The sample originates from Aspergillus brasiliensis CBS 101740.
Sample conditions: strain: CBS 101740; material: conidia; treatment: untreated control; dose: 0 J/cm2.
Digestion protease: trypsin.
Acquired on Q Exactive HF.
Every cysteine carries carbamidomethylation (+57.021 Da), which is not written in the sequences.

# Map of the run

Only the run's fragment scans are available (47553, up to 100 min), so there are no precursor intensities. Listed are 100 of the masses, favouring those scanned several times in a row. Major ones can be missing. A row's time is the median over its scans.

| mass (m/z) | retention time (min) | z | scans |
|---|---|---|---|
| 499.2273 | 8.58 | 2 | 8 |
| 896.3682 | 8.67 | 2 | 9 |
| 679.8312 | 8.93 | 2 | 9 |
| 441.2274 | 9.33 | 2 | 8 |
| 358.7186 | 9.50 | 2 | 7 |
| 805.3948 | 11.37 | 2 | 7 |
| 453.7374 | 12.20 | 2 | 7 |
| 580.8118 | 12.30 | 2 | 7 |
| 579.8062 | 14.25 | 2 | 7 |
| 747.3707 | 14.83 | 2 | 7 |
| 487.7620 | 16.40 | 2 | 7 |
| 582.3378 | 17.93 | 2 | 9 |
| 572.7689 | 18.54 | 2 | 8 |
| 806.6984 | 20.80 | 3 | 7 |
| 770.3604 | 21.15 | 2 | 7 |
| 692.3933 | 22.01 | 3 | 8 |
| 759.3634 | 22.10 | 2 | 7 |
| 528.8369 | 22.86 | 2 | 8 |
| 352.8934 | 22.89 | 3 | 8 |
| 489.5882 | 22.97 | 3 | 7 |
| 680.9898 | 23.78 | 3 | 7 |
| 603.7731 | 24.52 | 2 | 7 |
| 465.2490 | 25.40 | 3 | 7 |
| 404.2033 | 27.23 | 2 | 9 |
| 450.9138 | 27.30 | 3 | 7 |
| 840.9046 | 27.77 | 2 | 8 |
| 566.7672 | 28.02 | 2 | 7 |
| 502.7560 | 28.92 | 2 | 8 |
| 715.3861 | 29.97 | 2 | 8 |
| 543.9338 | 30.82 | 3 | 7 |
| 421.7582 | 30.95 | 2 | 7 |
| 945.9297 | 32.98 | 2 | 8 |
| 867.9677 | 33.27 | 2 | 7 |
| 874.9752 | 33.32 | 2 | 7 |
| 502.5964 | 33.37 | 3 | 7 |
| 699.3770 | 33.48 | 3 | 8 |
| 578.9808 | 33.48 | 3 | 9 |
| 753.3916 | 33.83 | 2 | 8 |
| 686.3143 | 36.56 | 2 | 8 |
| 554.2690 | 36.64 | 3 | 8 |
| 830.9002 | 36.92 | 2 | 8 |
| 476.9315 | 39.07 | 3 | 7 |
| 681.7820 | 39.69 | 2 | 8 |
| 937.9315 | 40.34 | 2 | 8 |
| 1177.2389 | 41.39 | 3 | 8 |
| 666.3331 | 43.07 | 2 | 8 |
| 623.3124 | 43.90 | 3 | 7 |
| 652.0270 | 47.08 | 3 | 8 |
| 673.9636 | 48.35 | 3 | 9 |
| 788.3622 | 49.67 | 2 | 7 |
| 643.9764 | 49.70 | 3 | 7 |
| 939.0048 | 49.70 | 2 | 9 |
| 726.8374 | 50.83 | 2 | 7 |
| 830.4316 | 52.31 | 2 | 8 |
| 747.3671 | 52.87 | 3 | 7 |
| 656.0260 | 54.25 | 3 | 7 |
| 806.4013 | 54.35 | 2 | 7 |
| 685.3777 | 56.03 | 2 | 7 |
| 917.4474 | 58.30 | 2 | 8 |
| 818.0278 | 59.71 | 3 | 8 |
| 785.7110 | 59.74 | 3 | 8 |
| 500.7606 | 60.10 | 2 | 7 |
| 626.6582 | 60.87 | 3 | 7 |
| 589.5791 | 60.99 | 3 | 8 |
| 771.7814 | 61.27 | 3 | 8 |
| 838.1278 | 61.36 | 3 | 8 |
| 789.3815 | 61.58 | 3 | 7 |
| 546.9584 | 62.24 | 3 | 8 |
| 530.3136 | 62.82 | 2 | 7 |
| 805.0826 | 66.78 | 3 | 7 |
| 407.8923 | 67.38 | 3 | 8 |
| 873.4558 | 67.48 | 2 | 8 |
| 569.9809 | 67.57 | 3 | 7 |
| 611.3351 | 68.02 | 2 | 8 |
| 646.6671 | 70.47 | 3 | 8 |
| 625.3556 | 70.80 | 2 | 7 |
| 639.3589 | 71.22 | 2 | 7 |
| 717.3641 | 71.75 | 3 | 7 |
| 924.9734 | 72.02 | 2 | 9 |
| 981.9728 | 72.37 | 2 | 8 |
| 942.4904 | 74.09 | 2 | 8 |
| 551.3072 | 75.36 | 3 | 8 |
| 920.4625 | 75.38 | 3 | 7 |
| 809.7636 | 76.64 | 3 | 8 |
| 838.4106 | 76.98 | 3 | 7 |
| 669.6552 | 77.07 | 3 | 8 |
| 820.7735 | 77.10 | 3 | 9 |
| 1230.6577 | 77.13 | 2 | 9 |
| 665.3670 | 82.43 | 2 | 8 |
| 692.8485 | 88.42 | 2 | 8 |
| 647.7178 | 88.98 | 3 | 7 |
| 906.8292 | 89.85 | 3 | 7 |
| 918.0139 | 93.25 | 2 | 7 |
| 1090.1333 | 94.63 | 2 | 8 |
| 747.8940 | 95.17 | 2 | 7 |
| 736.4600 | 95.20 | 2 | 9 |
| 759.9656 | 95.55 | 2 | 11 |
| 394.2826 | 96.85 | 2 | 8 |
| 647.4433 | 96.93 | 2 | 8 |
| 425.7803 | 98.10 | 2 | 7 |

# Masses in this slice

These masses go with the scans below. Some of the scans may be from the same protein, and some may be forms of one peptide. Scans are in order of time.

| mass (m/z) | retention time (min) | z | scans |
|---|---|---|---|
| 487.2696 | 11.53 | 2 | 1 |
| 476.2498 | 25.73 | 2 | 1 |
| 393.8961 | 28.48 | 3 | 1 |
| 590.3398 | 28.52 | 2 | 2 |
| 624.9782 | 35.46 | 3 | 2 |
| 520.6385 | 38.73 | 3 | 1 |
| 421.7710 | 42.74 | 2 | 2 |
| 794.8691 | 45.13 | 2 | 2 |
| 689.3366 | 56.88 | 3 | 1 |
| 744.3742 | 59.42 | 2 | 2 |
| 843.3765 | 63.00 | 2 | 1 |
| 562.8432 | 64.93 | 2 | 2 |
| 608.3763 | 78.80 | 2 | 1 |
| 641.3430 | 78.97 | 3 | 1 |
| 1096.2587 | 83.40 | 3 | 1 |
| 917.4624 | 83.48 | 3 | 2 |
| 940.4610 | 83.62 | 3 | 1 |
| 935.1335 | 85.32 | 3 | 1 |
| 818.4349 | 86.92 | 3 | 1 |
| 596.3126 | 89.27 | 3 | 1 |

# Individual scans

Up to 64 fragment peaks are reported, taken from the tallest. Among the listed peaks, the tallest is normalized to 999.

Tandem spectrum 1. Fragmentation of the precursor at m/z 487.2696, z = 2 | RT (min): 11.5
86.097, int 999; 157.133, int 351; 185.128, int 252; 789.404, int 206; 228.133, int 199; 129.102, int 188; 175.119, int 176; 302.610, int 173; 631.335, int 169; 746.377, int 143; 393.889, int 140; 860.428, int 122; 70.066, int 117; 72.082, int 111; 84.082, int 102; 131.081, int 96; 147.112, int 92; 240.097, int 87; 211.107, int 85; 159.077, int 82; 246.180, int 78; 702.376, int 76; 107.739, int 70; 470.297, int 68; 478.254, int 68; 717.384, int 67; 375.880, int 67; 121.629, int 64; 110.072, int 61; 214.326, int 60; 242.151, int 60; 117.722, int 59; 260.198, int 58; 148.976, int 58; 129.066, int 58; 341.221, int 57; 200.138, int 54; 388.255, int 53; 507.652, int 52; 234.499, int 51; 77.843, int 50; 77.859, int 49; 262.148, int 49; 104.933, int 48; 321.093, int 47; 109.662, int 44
Peptide call: IASAGADAAVK, very high
Source protein: Integral membrane bound transporter domain-containing protein (ASPBRDRAFT_117004, A0A1L9UUZ8)
What each peak is:
86.097, int 999 Imm-L/I; 157.133, int 351 a2; 185.128, int 252 b2; 789.404, int 206 y9; 228.133, int 199 ?; 129.102, int 188 y1-18; 175.119, int 176 ?; 302.610, int 173 ?; 631.335, int 169 y7; 746.377, int 143 ?; 393.889, int 140 ?; 860.428, int 122 ?; 70.066, int 117 ?; 72.082, int 111 Imm-V; 84.082, int 102 Imm-K-17; 131.081, int 96 AS-28 internal; 147.112, int 92 y1; 240.097, int 87 ?; 211.107, int 85 ?; 159.077, int 82 AS internal; 246.180, int 78 y2; 702.376, int 76 y8; 107.739, int 70 ?; 470.297, int 68 ?; 478.254, int 68 ?; 717.384, int 67 ?; 375.880, int 67 ?; 121.629, int 64 ?; 110.072, int 61 ?; 214.326, int 60 ?; 242.151, int 60 AAV internal; 117.722, int 59 ?; 260.198, int 58 ?; 148.976, int 58 ?; 129.066, int 58 AG internal; 341.221, int 57 ?; 200.138, int 54 ?; 388.255, int 53 y4; 507.652, int 52 ?; 234.499, int 51 ?; 77.843, int 50 ?; 77.859, int 49 ?; 262.148, int 49 ?; 104.933, int 48 ?; 321.093, int 47 ?; 109.662, int 44 ?

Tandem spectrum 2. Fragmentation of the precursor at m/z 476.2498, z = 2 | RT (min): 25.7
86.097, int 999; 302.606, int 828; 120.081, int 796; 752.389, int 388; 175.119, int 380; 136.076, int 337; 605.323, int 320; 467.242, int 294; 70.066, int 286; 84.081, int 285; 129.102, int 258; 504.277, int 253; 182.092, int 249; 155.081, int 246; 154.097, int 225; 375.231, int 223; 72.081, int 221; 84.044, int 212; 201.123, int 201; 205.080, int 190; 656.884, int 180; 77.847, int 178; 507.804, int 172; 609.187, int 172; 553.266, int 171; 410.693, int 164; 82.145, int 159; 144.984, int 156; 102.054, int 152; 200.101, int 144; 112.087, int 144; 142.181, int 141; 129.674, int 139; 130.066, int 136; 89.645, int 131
Peptide call: QAFTESIR, very high
Source protein: Non-structural maintenance of chromosomes element 4 (ASPBRDRAFT_74502, A0A1L9ULG7)
What each peak is:
86.097, int 999 Imm-L/I; 302.606, int 828 ?; 120.081, int 796 Imm-F; 752.389, int 388 y6; 175.119, int 380 y1; 136.076, int 337 ?; 605.323, int 320 y5; 467.242, int 294 parent-18(2+); 70.066, int 286 ?; 84.081, int 285 ?; 129.102, int 258 ?; 504.277, int 253 y4; 182.092, int 249 b2-18; 155.081, int 246 ?; 154.097, int 225 ?; 375.231, int 223 y3; 72.081, int 221 ?; 84.044, int 212 Imm-E-18; 201.123, int 201 SI internal; 205.080, int 190 ?; 656.884, int 180 ?; 77.847, int 178 ?; 507.804, int 172 ?; 609.187, int 172 ?; 553.266, int 171 ?; 410.693, int 164 ?; 82.145, int 159 ?; 144.984, int 156 ?; 102.054, int 152 Imm-E; 200.101, int 144 b2; 112.087, int 144 Imm-R-17; 142.181, int 141 ?; 129.674, int 139 ?; 130.066, int 136 ?; 89.645, int 131 ?

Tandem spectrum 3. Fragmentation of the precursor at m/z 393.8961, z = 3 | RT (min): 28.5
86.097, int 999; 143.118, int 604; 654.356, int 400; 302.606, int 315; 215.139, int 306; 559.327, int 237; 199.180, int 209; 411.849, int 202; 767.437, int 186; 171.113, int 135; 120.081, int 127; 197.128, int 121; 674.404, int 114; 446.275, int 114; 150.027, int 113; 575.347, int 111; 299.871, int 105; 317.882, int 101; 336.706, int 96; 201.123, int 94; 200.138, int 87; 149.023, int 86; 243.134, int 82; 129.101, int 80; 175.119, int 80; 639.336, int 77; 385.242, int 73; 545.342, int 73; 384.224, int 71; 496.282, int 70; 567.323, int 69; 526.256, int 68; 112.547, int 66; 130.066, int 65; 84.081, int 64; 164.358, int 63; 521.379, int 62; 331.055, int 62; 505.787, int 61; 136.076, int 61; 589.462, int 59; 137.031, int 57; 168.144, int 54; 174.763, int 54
Peptide call: AVELLSTYRK, high
Source protein: Protein transport protein SEC24 (ASPBRDRAFT_496933, A0A1L9UNV7)
What each peak is:
86.097, int 999 Imm-L/I; 143.118, int 604 a2; 654.356, int 400 y5; 302.606, int 315 ?; 215.139, int 306 EL-28 internal; 559.327, int 237 ?; 199.180, int 209 ?; 411.849, int 202 ?; 767.437, int 186 y6; 171.113, int 135 b2; 120.081, int 127 ?; 197.128, int 121 ?; 674.404, int 114 ?; 446.275, int 114 ?; 150.027, int 113 ?; 575.347, int 111 ?; 299.871, int 105 ?; 317.882, int 101 ?; 336.706, int 96 ?; 201.123, int 94 LS internal; 200.138, int 87 ?; 149.023, int 86 ?; 243.134, int 82 EL internal; 129.101, int 80 y1-18; 175.119, int 80 ?; 639.336, int 77 ?; 385.242, int 73 ?; 545.342, int 73 ?; 384.224, int 71 y6(2+); 496.282, int 70 y8-18(2+); 567.323, int 69 y4; 526.256, int 68 ?; 112.547, int 66 ?; 130.066, int 65 ?; 84.081, int 64 Imm-K-17; 164.358, int 63 ?; 521.379, int 62 ?; 331.055, int 62 ?; 505.787, int 61 ?; 136.076, int 61 Imm-Y; 589.462, int 59 ?; 137.031, int 57 ?; 168.144, int 54 ?; 174.763, int 54 ?

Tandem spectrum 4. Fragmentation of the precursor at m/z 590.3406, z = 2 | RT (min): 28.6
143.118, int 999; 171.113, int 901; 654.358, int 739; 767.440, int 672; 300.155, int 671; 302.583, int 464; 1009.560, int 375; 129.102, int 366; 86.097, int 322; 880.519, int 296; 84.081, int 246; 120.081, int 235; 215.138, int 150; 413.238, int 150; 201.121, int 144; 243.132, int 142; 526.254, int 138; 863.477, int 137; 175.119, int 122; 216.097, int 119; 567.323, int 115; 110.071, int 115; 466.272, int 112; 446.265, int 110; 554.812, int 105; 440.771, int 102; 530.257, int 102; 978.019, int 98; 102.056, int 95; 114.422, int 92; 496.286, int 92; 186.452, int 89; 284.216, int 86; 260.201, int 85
The same neutral mass as scan 3, at another charge and at about the same time. The peaks in common include that scan's b2, y4, y5 and y6.
Peptide call: AVELLSTYRK, very high
Source protein: Protein transport protein SEC24 (ASPBRDRAFT_496933, A0A1L9UNV7)
What each peak is:
143.118, int 999 a2; 171.113, int 901 b2; 654.358, int 739 y5; 767.440, int 672 y6; 300.155, int 671 b3; 302.583, int 464 ?; 1009.560, int 375 y8; 129.102, int 366 y1-18; 86.097, int 322 Imm-L/I; 880.519, int 296 y7; 84.081, int 246 Imm-K-17; 120.081, int 235 ?; 215.138, int 150 EL-28 internal; 413.238, int 150 b4; 201.121, int 144 LS internal; 243.132, int 142 EL internal; 526.254, int 138 ?; 863.477, int 137 ?; 175.119, int 122 ?; 216.097, int 119 ?; 567.323, int 115 y4; 110.071, int 115 ?; 466.272, int 112 y3; 446.265, int 110 ?; 554.812, int 105 y9(2+); 440.771, int 102 y7(2+); 530.257, int 102 ?; 978.019, int 98 ?; 102.056, int 95 Imm-E; 114.422, int 92 ?; 496.286, int 92 y8-18(2+); 186.452, int 89 ?; 284.216, int 86 ?; 260.201, int 85 ?

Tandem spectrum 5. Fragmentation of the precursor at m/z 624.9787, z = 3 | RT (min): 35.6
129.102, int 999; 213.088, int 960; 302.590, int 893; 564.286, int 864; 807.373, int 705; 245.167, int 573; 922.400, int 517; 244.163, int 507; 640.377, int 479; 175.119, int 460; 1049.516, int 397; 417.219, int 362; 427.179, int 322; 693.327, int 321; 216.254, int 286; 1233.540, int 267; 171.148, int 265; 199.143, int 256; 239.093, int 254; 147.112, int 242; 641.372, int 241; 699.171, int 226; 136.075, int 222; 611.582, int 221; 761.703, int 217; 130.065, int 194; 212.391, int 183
Peptide call: VGKQNLPDVDNEFNQR, high
Source protein: Protein transport protein SEC24 (ASPBRDRAFT_496933, A0A1L9UNV7)
What each peak is:
129.102, int 999 a2; 213.088, int 960 PD internal; 302.590, int 893 ?; 564.286, int 864 y4; 807.373, int 705 y6; 245.167, int 573 ?; 922.400, int 517 y7; 244.163, int 507 ?; 640.377, int 479 b6; 175.119, int 460 y1; 1049.516, int 397 b10-17; 417.219, int 362 y3; 427.179, int 322 PDVD internal; 693.327, int 321 y5; 216.254, int 286 ?; 1233.540, int 267 y10; 171.148, int 265 ?; 199.143, int 256 ?; 239.093, int 254 ?; 147.112, int 242 ?; 641.372, int 241 ?; 699.171, int 226 ?; 136.075, int 222 ?; 611.582, int 221 ?; 761.703, int 217 ?; 130.065, int 194 ?; 212.391, int 183 ?

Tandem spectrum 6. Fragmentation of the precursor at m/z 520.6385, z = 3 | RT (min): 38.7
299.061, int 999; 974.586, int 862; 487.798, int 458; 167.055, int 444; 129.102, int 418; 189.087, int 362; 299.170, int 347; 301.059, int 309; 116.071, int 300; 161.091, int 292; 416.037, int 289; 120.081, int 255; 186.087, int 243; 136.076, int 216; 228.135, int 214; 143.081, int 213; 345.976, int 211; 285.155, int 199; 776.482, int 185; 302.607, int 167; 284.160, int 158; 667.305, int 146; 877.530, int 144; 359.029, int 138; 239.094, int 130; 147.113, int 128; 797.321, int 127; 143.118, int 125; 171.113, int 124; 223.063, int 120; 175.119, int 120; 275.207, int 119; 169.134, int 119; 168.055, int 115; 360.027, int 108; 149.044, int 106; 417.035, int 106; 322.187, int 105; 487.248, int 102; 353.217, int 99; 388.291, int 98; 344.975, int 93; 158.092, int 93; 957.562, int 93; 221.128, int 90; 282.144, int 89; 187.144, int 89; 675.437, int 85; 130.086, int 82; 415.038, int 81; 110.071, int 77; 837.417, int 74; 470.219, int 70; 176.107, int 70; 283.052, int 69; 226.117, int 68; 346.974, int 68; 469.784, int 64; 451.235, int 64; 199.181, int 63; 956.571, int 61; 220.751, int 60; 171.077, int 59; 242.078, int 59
Peptide call: STLNAVPTTSSLLKK, very high
Source protein: Protein transport protein SEC24 (ASPBRDRAFT_496933, A0A1L9UNV7)
What each peak is:
299.061, int 999 ?; 974.586, int 862 y9; 487.798, int 458 y9(2+); 167.055, int 444 ?; 129.102, int 418 y1-18; 189.087, int 362 b2; 299.170, int 347 LNA internal; 301.059, int 309 ?; 116.071, int 300 ?; 161.091, int 292 a2; 416.037, int 289 ?; 120.081, int 255 ?; 186.087, int 243 ?; 136.076, int 216 ?; 228.135, int 214 ?; 143.081, int 213 ?; 345.976, int 211 ?; 285.155, int 199 NAV internal; 776.482, int 185 y7; 302.607, int 167 ?; 284.160, int 158 b3-18; 667.305, int 146 ?; 877.530, int 144 y8; 359.029, int 138 ?; 239.094, int 130 ?; 147.113, int 128 y1; 797.321, int 127 ?; 143.118, int 125 ?; 171.113, int 124 ?; 223.063, int 120 ?; 175.119, int 120 ?; 275.207, int 119 y2; 169.134, int 119 ?; 168.055, int 115 ?; 360.027, int 108 ?; 149.044, int 106 ?; 417.035, int 106 ?; 322.187, int 105 ?; 487.248, int 102 b5; 353.217, int 99 ?; 388.291, int 98 y3; 344.975, int 93 ?; 158.092, int 93 ?; 957.562, int 93 y9-17; 221.128, int 90 ?; 282.144, int 89 ?; 187.144, int 89 ?; 675.437, int 85 y6; 130.086, int 82 y1-17; 415.038, int 81 ?; 110.071, int 77 ?; 837.417, int 74 ?; 470.219, int 70 b5-17; 176.107, int 70 ?; 283.052, int 69 ?; 226.117, int 68 ?; 346.974, int 68 ?; 469.784, int 64 ?; 451.235, int 64 ?; 199.181, int 63 ?; 956.571, int 61 y9-18; 220.751, int 60 ?; 171.077, int 59 b2-18; 242.078, int 59 ?

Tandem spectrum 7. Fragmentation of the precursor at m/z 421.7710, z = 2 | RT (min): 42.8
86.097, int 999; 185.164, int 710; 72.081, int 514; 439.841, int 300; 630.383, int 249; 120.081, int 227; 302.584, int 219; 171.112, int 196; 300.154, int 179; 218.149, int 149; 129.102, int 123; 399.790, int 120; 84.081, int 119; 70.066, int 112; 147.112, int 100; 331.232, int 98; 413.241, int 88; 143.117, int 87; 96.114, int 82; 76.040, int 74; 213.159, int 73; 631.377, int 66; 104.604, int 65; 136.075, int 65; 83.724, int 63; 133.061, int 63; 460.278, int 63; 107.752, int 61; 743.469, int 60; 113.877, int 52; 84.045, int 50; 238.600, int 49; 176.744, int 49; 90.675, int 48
Peptide call: VIGIELAK, very high
Source protein: Ribose 5-phosphate isomerase (ASPBRDRAFT_38925, A0A1L9UXU9)
What each peak is:
86.097, int 999 Imm-L/I; 185.164, int 710 a2; 72.081, int 514 Imm-V; 439.841, int 300 ?; 630.383, int 249 y6; 120.081, int 227 ?; 302.584, int 219 ?; 171.112, int 196 IG internal; 300.154, int 179 GIE internal; 218.149, int 149 y2; 129.102, int 123 y1-18; 399.790, int 120 ?; 84.081, int 119 Imm-K-17; 70.066, int 112 ?; 147.112, int 100 y1; 331.232, int 98 y3; 413.241, int 88 IGIE internal; 143.117, int 87 IG-28 internal; 96.114, int 82 ?; 76.040, int 74 ?; 213.159, int 73 b2; 631.377, int 66 ?; 104.604, int 65 ?; 136.075, int 65 ?; 83.724, int 63 ?; 133.061, int 63 ?; 460.278, int 63 y4; 107.752, int 61 ?; 743.469, int 60 y7; 113.877, int 52 ?; 84.045, int 50 Imm-E-18; 238.600, int 49 ?; 176.744, int 49 ?; 90.675, int 48 ?

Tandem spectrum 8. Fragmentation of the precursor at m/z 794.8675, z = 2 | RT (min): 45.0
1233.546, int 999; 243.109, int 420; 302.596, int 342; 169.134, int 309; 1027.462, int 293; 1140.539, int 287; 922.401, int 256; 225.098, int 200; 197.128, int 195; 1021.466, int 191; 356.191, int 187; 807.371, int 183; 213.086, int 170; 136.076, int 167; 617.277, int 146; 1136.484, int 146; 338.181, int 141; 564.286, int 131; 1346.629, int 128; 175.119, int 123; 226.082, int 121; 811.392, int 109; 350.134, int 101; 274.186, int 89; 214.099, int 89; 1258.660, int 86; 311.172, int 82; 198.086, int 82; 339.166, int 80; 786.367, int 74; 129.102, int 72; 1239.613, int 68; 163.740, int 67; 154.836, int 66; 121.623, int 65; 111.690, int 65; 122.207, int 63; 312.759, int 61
Against scan 5, the neutral mass is about 284.19 Da lighter. Recurring here: that scan's y1, y4, y6, y7 and y10. Shifted by that mass: that scan's b6 to 356.191 (b3 here).
Peptide call: QNLPDVDNEFNQR, very high
Source protein: Protein transport protein SEC24 (ASPBRDRAFT_496933, A0A1L9UNV7)
What each peak is:
1233.546, int 999 y10; 243.109, int 420 b2; 302.596, int 342 ?; 169.134, int 309 ?; 1027.462, int 293 ?; 1140.539, int 287 ?; 922.401, int 256 y7; 225.098, int 200 b2-18; 197.128, int 195 ?; 1021.466, int 191 y8; 356.191, int 187 b3; 807.371, int 183 y6; 213.086, int 170 PD internal; 136.076, int 167 ?; 617.277, int 146 y10(2+); 1136.484, int 146 y9; 338.181, int 141 b3-18; 564.286, int 131 y4; 1346.629, int 128 y11; 175.119, int 123 y1; 226.082, int 121 b2-17; 811.392, int 109 ?; 350.134, int 101 ?; 274.186, int 89 ?; 214.099, int 89 ?; 1258.660, int 86 ?; 311.172, int 82 ?; 198.086, int 82 ?; 339.166, int 80 b3-17; 786.367, int 74 ?; 129.102, int 72 ?; 1239.613, int 68 ?; 163.740, int 67 ?; 154.836, int 66 ?; 121.623, int 65 ?; 111.690, int 65 ?; 122.207, int 63 ?; 312.759, int 61 ?

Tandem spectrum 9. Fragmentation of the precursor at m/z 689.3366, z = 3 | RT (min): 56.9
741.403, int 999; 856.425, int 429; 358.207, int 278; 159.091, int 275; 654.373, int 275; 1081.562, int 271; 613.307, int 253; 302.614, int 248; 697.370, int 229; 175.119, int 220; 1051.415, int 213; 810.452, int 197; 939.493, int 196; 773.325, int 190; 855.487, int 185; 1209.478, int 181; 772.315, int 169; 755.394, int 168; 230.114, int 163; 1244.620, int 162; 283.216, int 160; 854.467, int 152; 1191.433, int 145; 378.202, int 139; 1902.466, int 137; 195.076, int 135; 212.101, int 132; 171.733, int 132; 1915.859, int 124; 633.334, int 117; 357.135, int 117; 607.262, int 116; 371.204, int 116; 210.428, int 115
Peptide call: TQTTFDQYAAELQSGHLR, high
Source protein: V-type proton ATPase subunit H (ASPBRDRAFT_41634, A0A1L9UQP6)
What each peak is:
741.403, int 999 ?; 856.425, int 429 ?; 358.207, int 278 ?; 159.091, int 275 ?; 654.373, int 275 ?; 1081.562, int 271 y10; 613.307, int 253 ?; 302.614, int 248 ?; 697.370, int 229 y6; 175.119, int 220 y1; 1051.415, int 213 ?; 810.452, int 197 y7; 939.493, int 196 y8; 773.325, int 190 ?; 855.487, int 185 ?; 1209.478, int 181 ?; 772.315, int 169 ?; 755.394, int 168 ?; 230.114, int 163 b2; 1244.620, int 162 y11; 283.216, int 160 ?; 854.467, int 152 ?; 1191.433, int 145 ?; 378.202, int 139 ?; 1902.466, int 137 ?; 195.076, int 135 ?; 212.101, int 132 b2-18; 171.733, int 132 ?; 1915.859, int 124 ?; 633.334, int 117 ?; 357.135, int 117 ?; 607.262, int 116 ?; 371.204, int 116 ?; 210.428, int 115 ?

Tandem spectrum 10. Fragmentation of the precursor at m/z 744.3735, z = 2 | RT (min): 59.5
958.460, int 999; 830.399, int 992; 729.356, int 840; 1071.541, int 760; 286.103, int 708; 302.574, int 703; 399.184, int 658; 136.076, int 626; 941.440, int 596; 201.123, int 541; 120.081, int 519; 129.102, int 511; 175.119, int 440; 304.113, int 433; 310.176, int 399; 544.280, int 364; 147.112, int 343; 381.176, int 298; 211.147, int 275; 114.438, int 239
Peptide call: ESSLLQTANSFYK, very high
Source protein: Protein transport protein SEC24 (ASPBRDRAFT_496933, A0A1L9UNV7)
What each peak is:
958.460, int 999 y8; 830.399, int 992 y7; 729.356, int 840 y6; 1071.541, int 760 y9; 286.103, int 708 b3-18; 302.574, int 703 ?; 399.184, int 658 b4-18; 136.076, int 626 Imm-Y; 941.440, int 596 y8-17; 201.123, int 541 SL internal; 120.081, int 519 Imm-F; 129.102, int 511 y1-18; 175.119, int 440 ?; 304.113, int 433 b3; 310.176, int 399 y2; 544.280, int 364 y4; 147.112, int 343 y1; 381.176, int 298 ?; 211.147, int 275 ?; 114.438, int 239 ?

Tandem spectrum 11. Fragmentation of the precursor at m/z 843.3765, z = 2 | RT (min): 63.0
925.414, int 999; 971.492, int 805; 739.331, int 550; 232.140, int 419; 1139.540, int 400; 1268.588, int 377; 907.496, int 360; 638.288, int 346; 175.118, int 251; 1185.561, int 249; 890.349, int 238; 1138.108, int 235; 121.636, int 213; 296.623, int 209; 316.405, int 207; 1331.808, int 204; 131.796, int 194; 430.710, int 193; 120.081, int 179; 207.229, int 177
Peptide call: SGSDAETLWTGSFDGR, high
Source protein: Integral membrane bound transporter domain-containing protein (ASPBRDRAFT_117004, A0A1L9UUZ8)
What each peak is:
925.414, int 999 y8; 971.492, int 805 ?; 739.331, int 550 y7; 232.140, int 419 y2; 1139.540, int 400 y10; 1268.588, int 377 y11; 907.496, int 360 ?; 638.288, int 346 y6; 175.118, int 251 y1; 1185.561, int 249 ?; 890.349, int 238 ?; 1138.108, int 235 ?; 121.636, int 213 ?; 296.623, int 209 ?; 316.405, int 207 ?; 1331.808, int 204 ?; 131.796, int 194 ?; 430.710, int 193 ?; 120.081, int 179 Imm-F; 207.229, int 177 ?

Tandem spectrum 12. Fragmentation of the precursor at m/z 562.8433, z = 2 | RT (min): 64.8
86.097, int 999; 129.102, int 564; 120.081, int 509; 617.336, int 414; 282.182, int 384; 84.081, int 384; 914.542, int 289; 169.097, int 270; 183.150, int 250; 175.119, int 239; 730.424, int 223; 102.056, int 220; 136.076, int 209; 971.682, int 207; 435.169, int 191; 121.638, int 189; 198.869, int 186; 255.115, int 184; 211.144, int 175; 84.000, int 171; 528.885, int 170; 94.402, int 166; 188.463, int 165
Peptide call: LPALLSNLAGR, very high
Source protein: V-type proton ATPase subunit H (ASPBRDRAFT_41634, A0A1L9UQP6)
What each peak is:
86.097, int 999 Imm-L/I; 129.102, int 564 ?; 120.081, int 509 ?; 617.336, int 414 y6; 282.182, int 384 b3; 84.081, int 384 ?; 914.542, int 289 y9; 169.097, int 270 PA internal; 183.150, int 250 a2; 175.119, int 239 y1; 730.424, int 223 y7; 102.056, int 220 ?; 136.076, int 209 ?; 971.682, int 207 ?; 435.169, int 191 ?; 121.638, int 189 ?; 198.869, int 186 ?; 255.115, int 184 ?; 211.144, int 175 b2; 84.000, int 171 ?; 528.885, int 170 ?; 94.402, int 166 ?; 188.463, int 165 ?

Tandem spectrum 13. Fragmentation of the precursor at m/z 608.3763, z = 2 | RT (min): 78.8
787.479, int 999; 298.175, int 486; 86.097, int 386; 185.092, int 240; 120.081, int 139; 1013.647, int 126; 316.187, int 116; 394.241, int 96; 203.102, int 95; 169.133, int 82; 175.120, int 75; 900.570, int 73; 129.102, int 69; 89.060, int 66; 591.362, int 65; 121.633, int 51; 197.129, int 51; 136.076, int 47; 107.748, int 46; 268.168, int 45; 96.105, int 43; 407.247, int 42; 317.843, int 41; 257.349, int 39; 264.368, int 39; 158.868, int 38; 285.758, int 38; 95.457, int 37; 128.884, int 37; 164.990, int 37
Peptide call: TTLLPVAVFVR, very high
Source protein: V-type proton ATPase subunit H (ASPBRDRAFT_41634, A0A1L9UQP6)
What each peak is:
787.479, int 999 y7; 298.175, int 486 b3-18; 86.097, int 386 Imm-L/I; 185.092, int 240 b2-18; 120.081, int 139 Imm-F; 1013.647, int 126 y9; 316.187, int 116 b3; 394.241, int 96 y7(2+); 203.102, int 95 b2; 169.133, int 82 PV-28 internal; 175.120, int 75 y1; 900.570, int 73 y8; 129.102, int 69 ?; 89.060, int 66 ?; 591.362, int 65 y5; 121.633, int 51 ?; 197.129, int 51 PV internal; 136.076, int 47 ?; 107.748, int 46 ?; 268.168, int 45 ?; 96.105, int 43 ?; 407.247, int 42 ?; 317.843, int 41 ?; 257.349, int 39 ?; 264.368, int 39 ?; 158.868, int 38 ?; 285.758, int 38 ?; 95.457, int 37 ?; 128.884, int 37 ?; 164.990, int 37 ?

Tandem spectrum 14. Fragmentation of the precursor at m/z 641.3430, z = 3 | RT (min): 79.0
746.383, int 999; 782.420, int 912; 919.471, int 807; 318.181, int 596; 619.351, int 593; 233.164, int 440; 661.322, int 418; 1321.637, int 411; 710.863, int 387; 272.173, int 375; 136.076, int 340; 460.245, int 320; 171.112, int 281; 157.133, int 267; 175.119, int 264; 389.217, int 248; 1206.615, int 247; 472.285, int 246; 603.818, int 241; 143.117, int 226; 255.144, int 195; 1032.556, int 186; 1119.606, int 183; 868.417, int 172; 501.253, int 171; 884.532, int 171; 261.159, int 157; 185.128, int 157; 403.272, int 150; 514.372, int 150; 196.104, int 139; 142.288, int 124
Peptide call: LGFIAVDSSLHYFSIPR, very high
Source protein: Protein transport protein SEC24 (ASPBRDRAFT_496933, A0A1L9UNV7)
What each peak is:
746.383, int 999 y13(2+); 782.420, int 912 y6; 919.471, int 807 y7; 318.181, int 596 b3; 619.351, int 593 y5; 233.164, int 440 FI-28 internal; 661.322, int 418 y11(2+); 1321.637, int 411 y11; 710.863, int 387 y12(2+); 272.173, int 375 y2; 136.076, int 340 Imm-Y; 460.245, int 320 y7(2+); 171.112, int 281 b2; 157.133, int 267 IA-28 internal; 175.119, int 264 y1; 389.217, int 248 GFIA internal; 1206.615, int 247 y10; 472.285, int 246 y4; 603.818, int 241 y10(2+); 143.117, int 226 a2; 255.144, int 195 y2-17; 1032.556, int 186 y8; 1119.606, int 183 y9; 868.417, int 172 ?; 501.253, int 171 ?; 884.532, int 171 ?; 261.159, int 157 FI internal; 185.128, int 157 IA internal; 403.272, int 150 ?; 514.372, int 150 ?; 196.104, int 139 ?; 142.288, int 124 ?

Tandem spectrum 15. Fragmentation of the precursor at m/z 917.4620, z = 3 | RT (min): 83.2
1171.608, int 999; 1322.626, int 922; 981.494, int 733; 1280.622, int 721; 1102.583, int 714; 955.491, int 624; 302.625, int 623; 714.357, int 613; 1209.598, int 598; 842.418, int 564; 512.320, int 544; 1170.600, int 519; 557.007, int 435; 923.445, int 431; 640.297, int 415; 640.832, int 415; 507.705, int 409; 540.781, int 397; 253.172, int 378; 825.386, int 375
Peptide call: RLELPEENVEAFGYFLQFQYTR at M+1, high
Source protein: BTB domain-containing protein (ASPBRDRAFT_34341, A0A1L9U7A0)
What each peak is:
1171.608, int 999 ?; 1322.626, int 922 ?; 981.494, int 733 b8; 1280.622, int 721 ?; 1102.583, int 714 y8; 955.491, int 624 y7; 302.625, int 623 ?; 714.357, int 613 y5; 1209.598, int 598 b10; 842.418, int 564 y6; 512.320, int 544 b4; 1170.600, int 519 ?; 557.007, int 435 ?; 923.445, int 431 ?; 640.297, int 415 ?; 640.832, int 415 b11(2+); 507.705, int 409 ?; 540.781, int 397 b9(2+); 253.172, int 378 ?; 825.386, int 375 y6-17

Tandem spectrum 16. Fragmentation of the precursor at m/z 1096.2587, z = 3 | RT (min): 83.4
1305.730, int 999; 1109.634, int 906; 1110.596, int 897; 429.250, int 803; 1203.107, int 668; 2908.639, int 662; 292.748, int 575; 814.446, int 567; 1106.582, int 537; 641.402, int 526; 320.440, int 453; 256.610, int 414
Peptide call: LPFALVIQPYAALHDSEDPVPVVPDQVISR at M+1, low
Source protein: Protein transport protein SEC24 (ASPBRDRAFT_496933, A0A1L9UNV7), if the peptide is right
What each peak is:
1305.730, int 999 ?; 1109.634, int 906 y10; 1110.596, int 897 ?; 429.250, int 803 b4; 1203.107, int 668 ?; 2908.639, int 662 ?; 292.748, int 575 ?; 814.446, int 567 y7; 1106.582, int 537 ?; 641.402, int 526 b6; 320.440, int 453 ?; 256.610, int 414 ?

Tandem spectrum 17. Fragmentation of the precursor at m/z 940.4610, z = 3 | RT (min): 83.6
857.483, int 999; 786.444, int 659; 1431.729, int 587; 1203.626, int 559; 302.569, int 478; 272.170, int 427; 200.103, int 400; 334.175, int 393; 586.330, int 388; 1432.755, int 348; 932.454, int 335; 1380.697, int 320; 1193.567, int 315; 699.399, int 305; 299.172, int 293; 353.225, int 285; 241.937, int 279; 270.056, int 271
Peptide call: AQVSVDM[+15.9949]FLFSSQYQDVASLSNLPR at M+1, moderate
Source protein: Protein transport protein SEC24 (ASPBRDRAFT_496933, A0A1L9UNV7), if the peptide is right
What each peak is:
857.483, int 999 y8; 786.444, int 659 y7; 1431.729, int 587 ?; 1203.626, int 559 ?; 302.569, int 478 ?; 272.170, int 427 y2; 200.103, int 400 b2; 334.175, int 393 ?; 586.330, int 388 y5; 1432.755, int 348 ?; 932.454, int 335 ?; 1380.697, int 320 ?; 1193.567, int 315 ?; 699.399, int 305 ?; 299.172, int 293 b3; 353.225, int 285 ?; 241.937, int 279 ?; 270.056, int 271 ?

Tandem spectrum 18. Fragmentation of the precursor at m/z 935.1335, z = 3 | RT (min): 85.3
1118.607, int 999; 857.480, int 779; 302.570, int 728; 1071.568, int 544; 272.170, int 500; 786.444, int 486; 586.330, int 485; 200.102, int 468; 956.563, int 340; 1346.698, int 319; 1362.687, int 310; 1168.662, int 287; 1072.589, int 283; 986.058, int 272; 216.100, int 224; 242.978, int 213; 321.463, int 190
Peptide call: AQVSVDMFLFSSQYQDVASLSNLPR at M+1, high
Source protein: Protein transport protein SEC24 (ASPBRDRAFT_496933, A0A1L9UNV7)
What each peak is:
1118.607, int 999 ?; 857.480, int 779 y8; 302.570, int 728 ?; 1071.568, int 544 y10; 272.170, int 500 y2; 786.444, int 486 y7; 586.330, int 485 y5; 200.102, int 468 b2; 956.563, int 340 ?; 1346.698, int 319 ?; 1362.687, int 310 y12; 1168.662, int 287 ?; 1072.589, int 283 ?; 986.058, int 272 ?; 216.100, int 224 ?; 242.978, int 213 ?; 321.463, int 190 ?

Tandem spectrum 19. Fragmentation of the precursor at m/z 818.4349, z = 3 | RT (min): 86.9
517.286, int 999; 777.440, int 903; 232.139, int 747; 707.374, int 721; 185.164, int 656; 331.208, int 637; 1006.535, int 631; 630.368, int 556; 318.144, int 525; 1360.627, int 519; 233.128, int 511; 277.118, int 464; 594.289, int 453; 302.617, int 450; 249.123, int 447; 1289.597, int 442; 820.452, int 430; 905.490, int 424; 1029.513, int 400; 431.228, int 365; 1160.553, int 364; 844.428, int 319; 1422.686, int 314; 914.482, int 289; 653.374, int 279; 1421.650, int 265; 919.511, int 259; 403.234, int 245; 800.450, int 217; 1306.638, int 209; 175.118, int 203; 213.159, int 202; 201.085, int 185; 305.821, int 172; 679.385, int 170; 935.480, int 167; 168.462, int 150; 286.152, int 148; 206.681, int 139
Peptide call: IVPYGLYLIDDGQTQFLWVGR, very high
Source protein: Protein transport protein SEC24 (ASPBRDRAFT_496933, A0A1L9UNV7)
What each peak is:
517.286, int 999 y4; 777.440, int 903 y6; 232.139, int 747 y2; 707.374, int 721 PYGLYL internal; 185.164, int 656 a2; 331.208, int 637 y3; 1006.535, int 631 y8; 630.368, int 556 y5; 318.144, int 525 PYG internal; 1360.627, int 519 ?; 233.128, int 511 ?; 277.118, int 464 ?; 594.289, int 453 PYGLY internal; 302.617, int 450 ?; 249.123, int 447 ?; 1289.597, int 442 y11-17; 820.452, int 430 ?; 905.490, int 424 y7; 1029.513, int 400 ?; 431.228, int 365 PYGL internal; 1160.553, int 364 ?; 844.428, int 319 ?; 1422.686, int 314 ?; 914.482, int 289 ?; 653.374, int 279 ?; 1421.650, int 265 y12; 919.511, int 259 b8; 403.234, int 245 ?; 800.450, int 217 ?; 1306.638, int 209 y11; 175.118, int 203 y1; 213.159, int 202 b2; 201.085, int 185 ?; 305.821, int 172 ?; 679.385, int 170 ?; 935.480, int 167 ?; 168.462, int 150 ?; 286.152, int 148 WV internal; 206.681, int 139 ?

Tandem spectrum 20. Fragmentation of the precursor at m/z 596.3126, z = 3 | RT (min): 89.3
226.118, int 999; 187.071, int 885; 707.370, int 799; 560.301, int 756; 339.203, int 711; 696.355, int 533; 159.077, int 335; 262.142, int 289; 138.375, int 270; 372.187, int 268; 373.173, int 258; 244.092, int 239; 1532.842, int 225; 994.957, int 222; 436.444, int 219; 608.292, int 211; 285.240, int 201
Peptide call: DAVPQLIEDVFGLQDK, high
Source protein: Protein transport protein SEC24 (ASPBRDRAFT_496933, A0A1L9UNV7)
What each peak is:
226.118, int 999 PQ internal; 187.071, int 885 b2; 707.370, int 799 y6; 560.301, int 756 y5; 339.203, int 711 PQL internal; 696.355, int 533 PQLIED internal; 159.077, int 335 a2; 262.142, int 289 y2; 138.375, int 270 ?; 372.187, int 268 y3-18; 373.173, int 258 y3-17; 244.092, int 239 QD internal; 1532.842, int 225 ?; 994.957, int 222 ?; 436.444, int 219 ?; 608.292, int 211 ?; 285.240, int 201 ?

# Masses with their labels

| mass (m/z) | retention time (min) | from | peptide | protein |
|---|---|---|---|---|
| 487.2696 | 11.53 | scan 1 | IASAGADAAVK | Integral membrane bound transporter domain-containing protein (A0A1L9UUZ8) |
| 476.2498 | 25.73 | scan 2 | QAFTESIR | Non-structural maintenance of chromosomes element 4 (A0A1L9ULG7) |
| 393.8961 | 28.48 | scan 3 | AVELLSTYRK | Protein transport protein SEC24 (A0A1L9UNV7) |
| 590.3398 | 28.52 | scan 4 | AVELLSTYRK | Protein transport protein SEC24 (A0A1L9UNV7) |
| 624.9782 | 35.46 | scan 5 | VGKQNLPDVDNEFNQR | Protein transport protein SEC24 (A0A1L9UNV7) |
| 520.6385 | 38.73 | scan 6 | STLNAVPTTSSLLKK | Protein transport protein SEC24 (A0A1L9UNV7) |
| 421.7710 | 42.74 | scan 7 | VIGIELAK | Ribose 5-phosphate isomerase (A0A1L9UXU9) |
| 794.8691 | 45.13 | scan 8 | QNLPDVDNEFNQR | Protein transport protein SEC24 (A0A1L9UNV7) |
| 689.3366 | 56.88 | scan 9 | TQTTFDQYAAELQSGHLR | V-type proton ATPase subunit H (A0A1L9UQP6) |
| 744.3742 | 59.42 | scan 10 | ESSLLQTANSFYK | Protein transport protein SEC24 (A0A1L9UNV7) |
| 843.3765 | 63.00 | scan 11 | SGSDAETLWTGSFDGR | Integral membrane bound transporter domain-containing protein (A0A1L9UUZ8) |
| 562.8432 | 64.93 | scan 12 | LPALLSNLAGR | V-type proton ATPase subunit H (A0A1L9UQP6) |
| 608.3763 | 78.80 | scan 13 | TTLLPVAVFVR | V-type proton ATPase subunit H (A0A1L9UQP6) |
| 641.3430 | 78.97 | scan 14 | LGFIAVDSSLHYFSIPR | Protein transport protein SEC24 (A0A1L9UNV7) |
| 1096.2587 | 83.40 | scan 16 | LPFALVIQPYAALHDSEDPVPVVPDQVISR at M+1 (uncertain) | Protein transport protein SEC24 (A0A1L9UNV7), if the peptide is right |
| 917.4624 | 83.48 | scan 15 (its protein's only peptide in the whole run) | RLELPEENVEAFGYFLQFQYTR at M+1 | BTB domain-containing protein (A0A1L9U7A0) (rests on one peptide) |
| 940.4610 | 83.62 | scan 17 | AQVSVDM[+15.9949]FLFSSQYQDVASLSNLPR at M+1 (uncertain) | Protein transport protein SEC24 (A0A1L9UNV7), if the peptide is right |
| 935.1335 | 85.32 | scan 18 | AQVSVDMFLFSSQYQDVASLSNLPR at M+1 | Protein transport protein SEC24 (A0A1L9UNV7) |
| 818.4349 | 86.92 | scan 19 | IVPYGLYLIDDGQTQFLWVGR | Protein transport protein SEC24 (A0A1L9UNV7) |
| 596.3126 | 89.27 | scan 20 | DAVPQLIEDVFGLQDK | Protein transport protein SEC24 (A0A1L9UNV7) |

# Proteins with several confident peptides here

- Scans 1 and 11: 2 peptides of Integral membrane bound transporter domain-containing protein (ASPBRDRAFT_117004, A0A1L9UUZ8). These scans cover residues 312-327 and 569-579 of its 2004 residues.
- Scans 3, 4, 5, 6, 8, 10, 14, 18, 19 and 20: 9 peptides of Protein transport protein SEC24 (ASPBRDRAFT_496933, A0A1L9UNV7). These scans cover residues 197-211, 359-375, 481-493, 502-526, 688-697, 798-834 and 839-854 of its 919 residues. Scans 16 and 17 may belong here too.
- Scans 9, 12 and 13: 3 peptides of V-type proton ATPase subunit H (ASPBRDRAFT_41634, A0A1L9UQP6). These scans cover residues 312-333 and 357-374 of its 478 residues.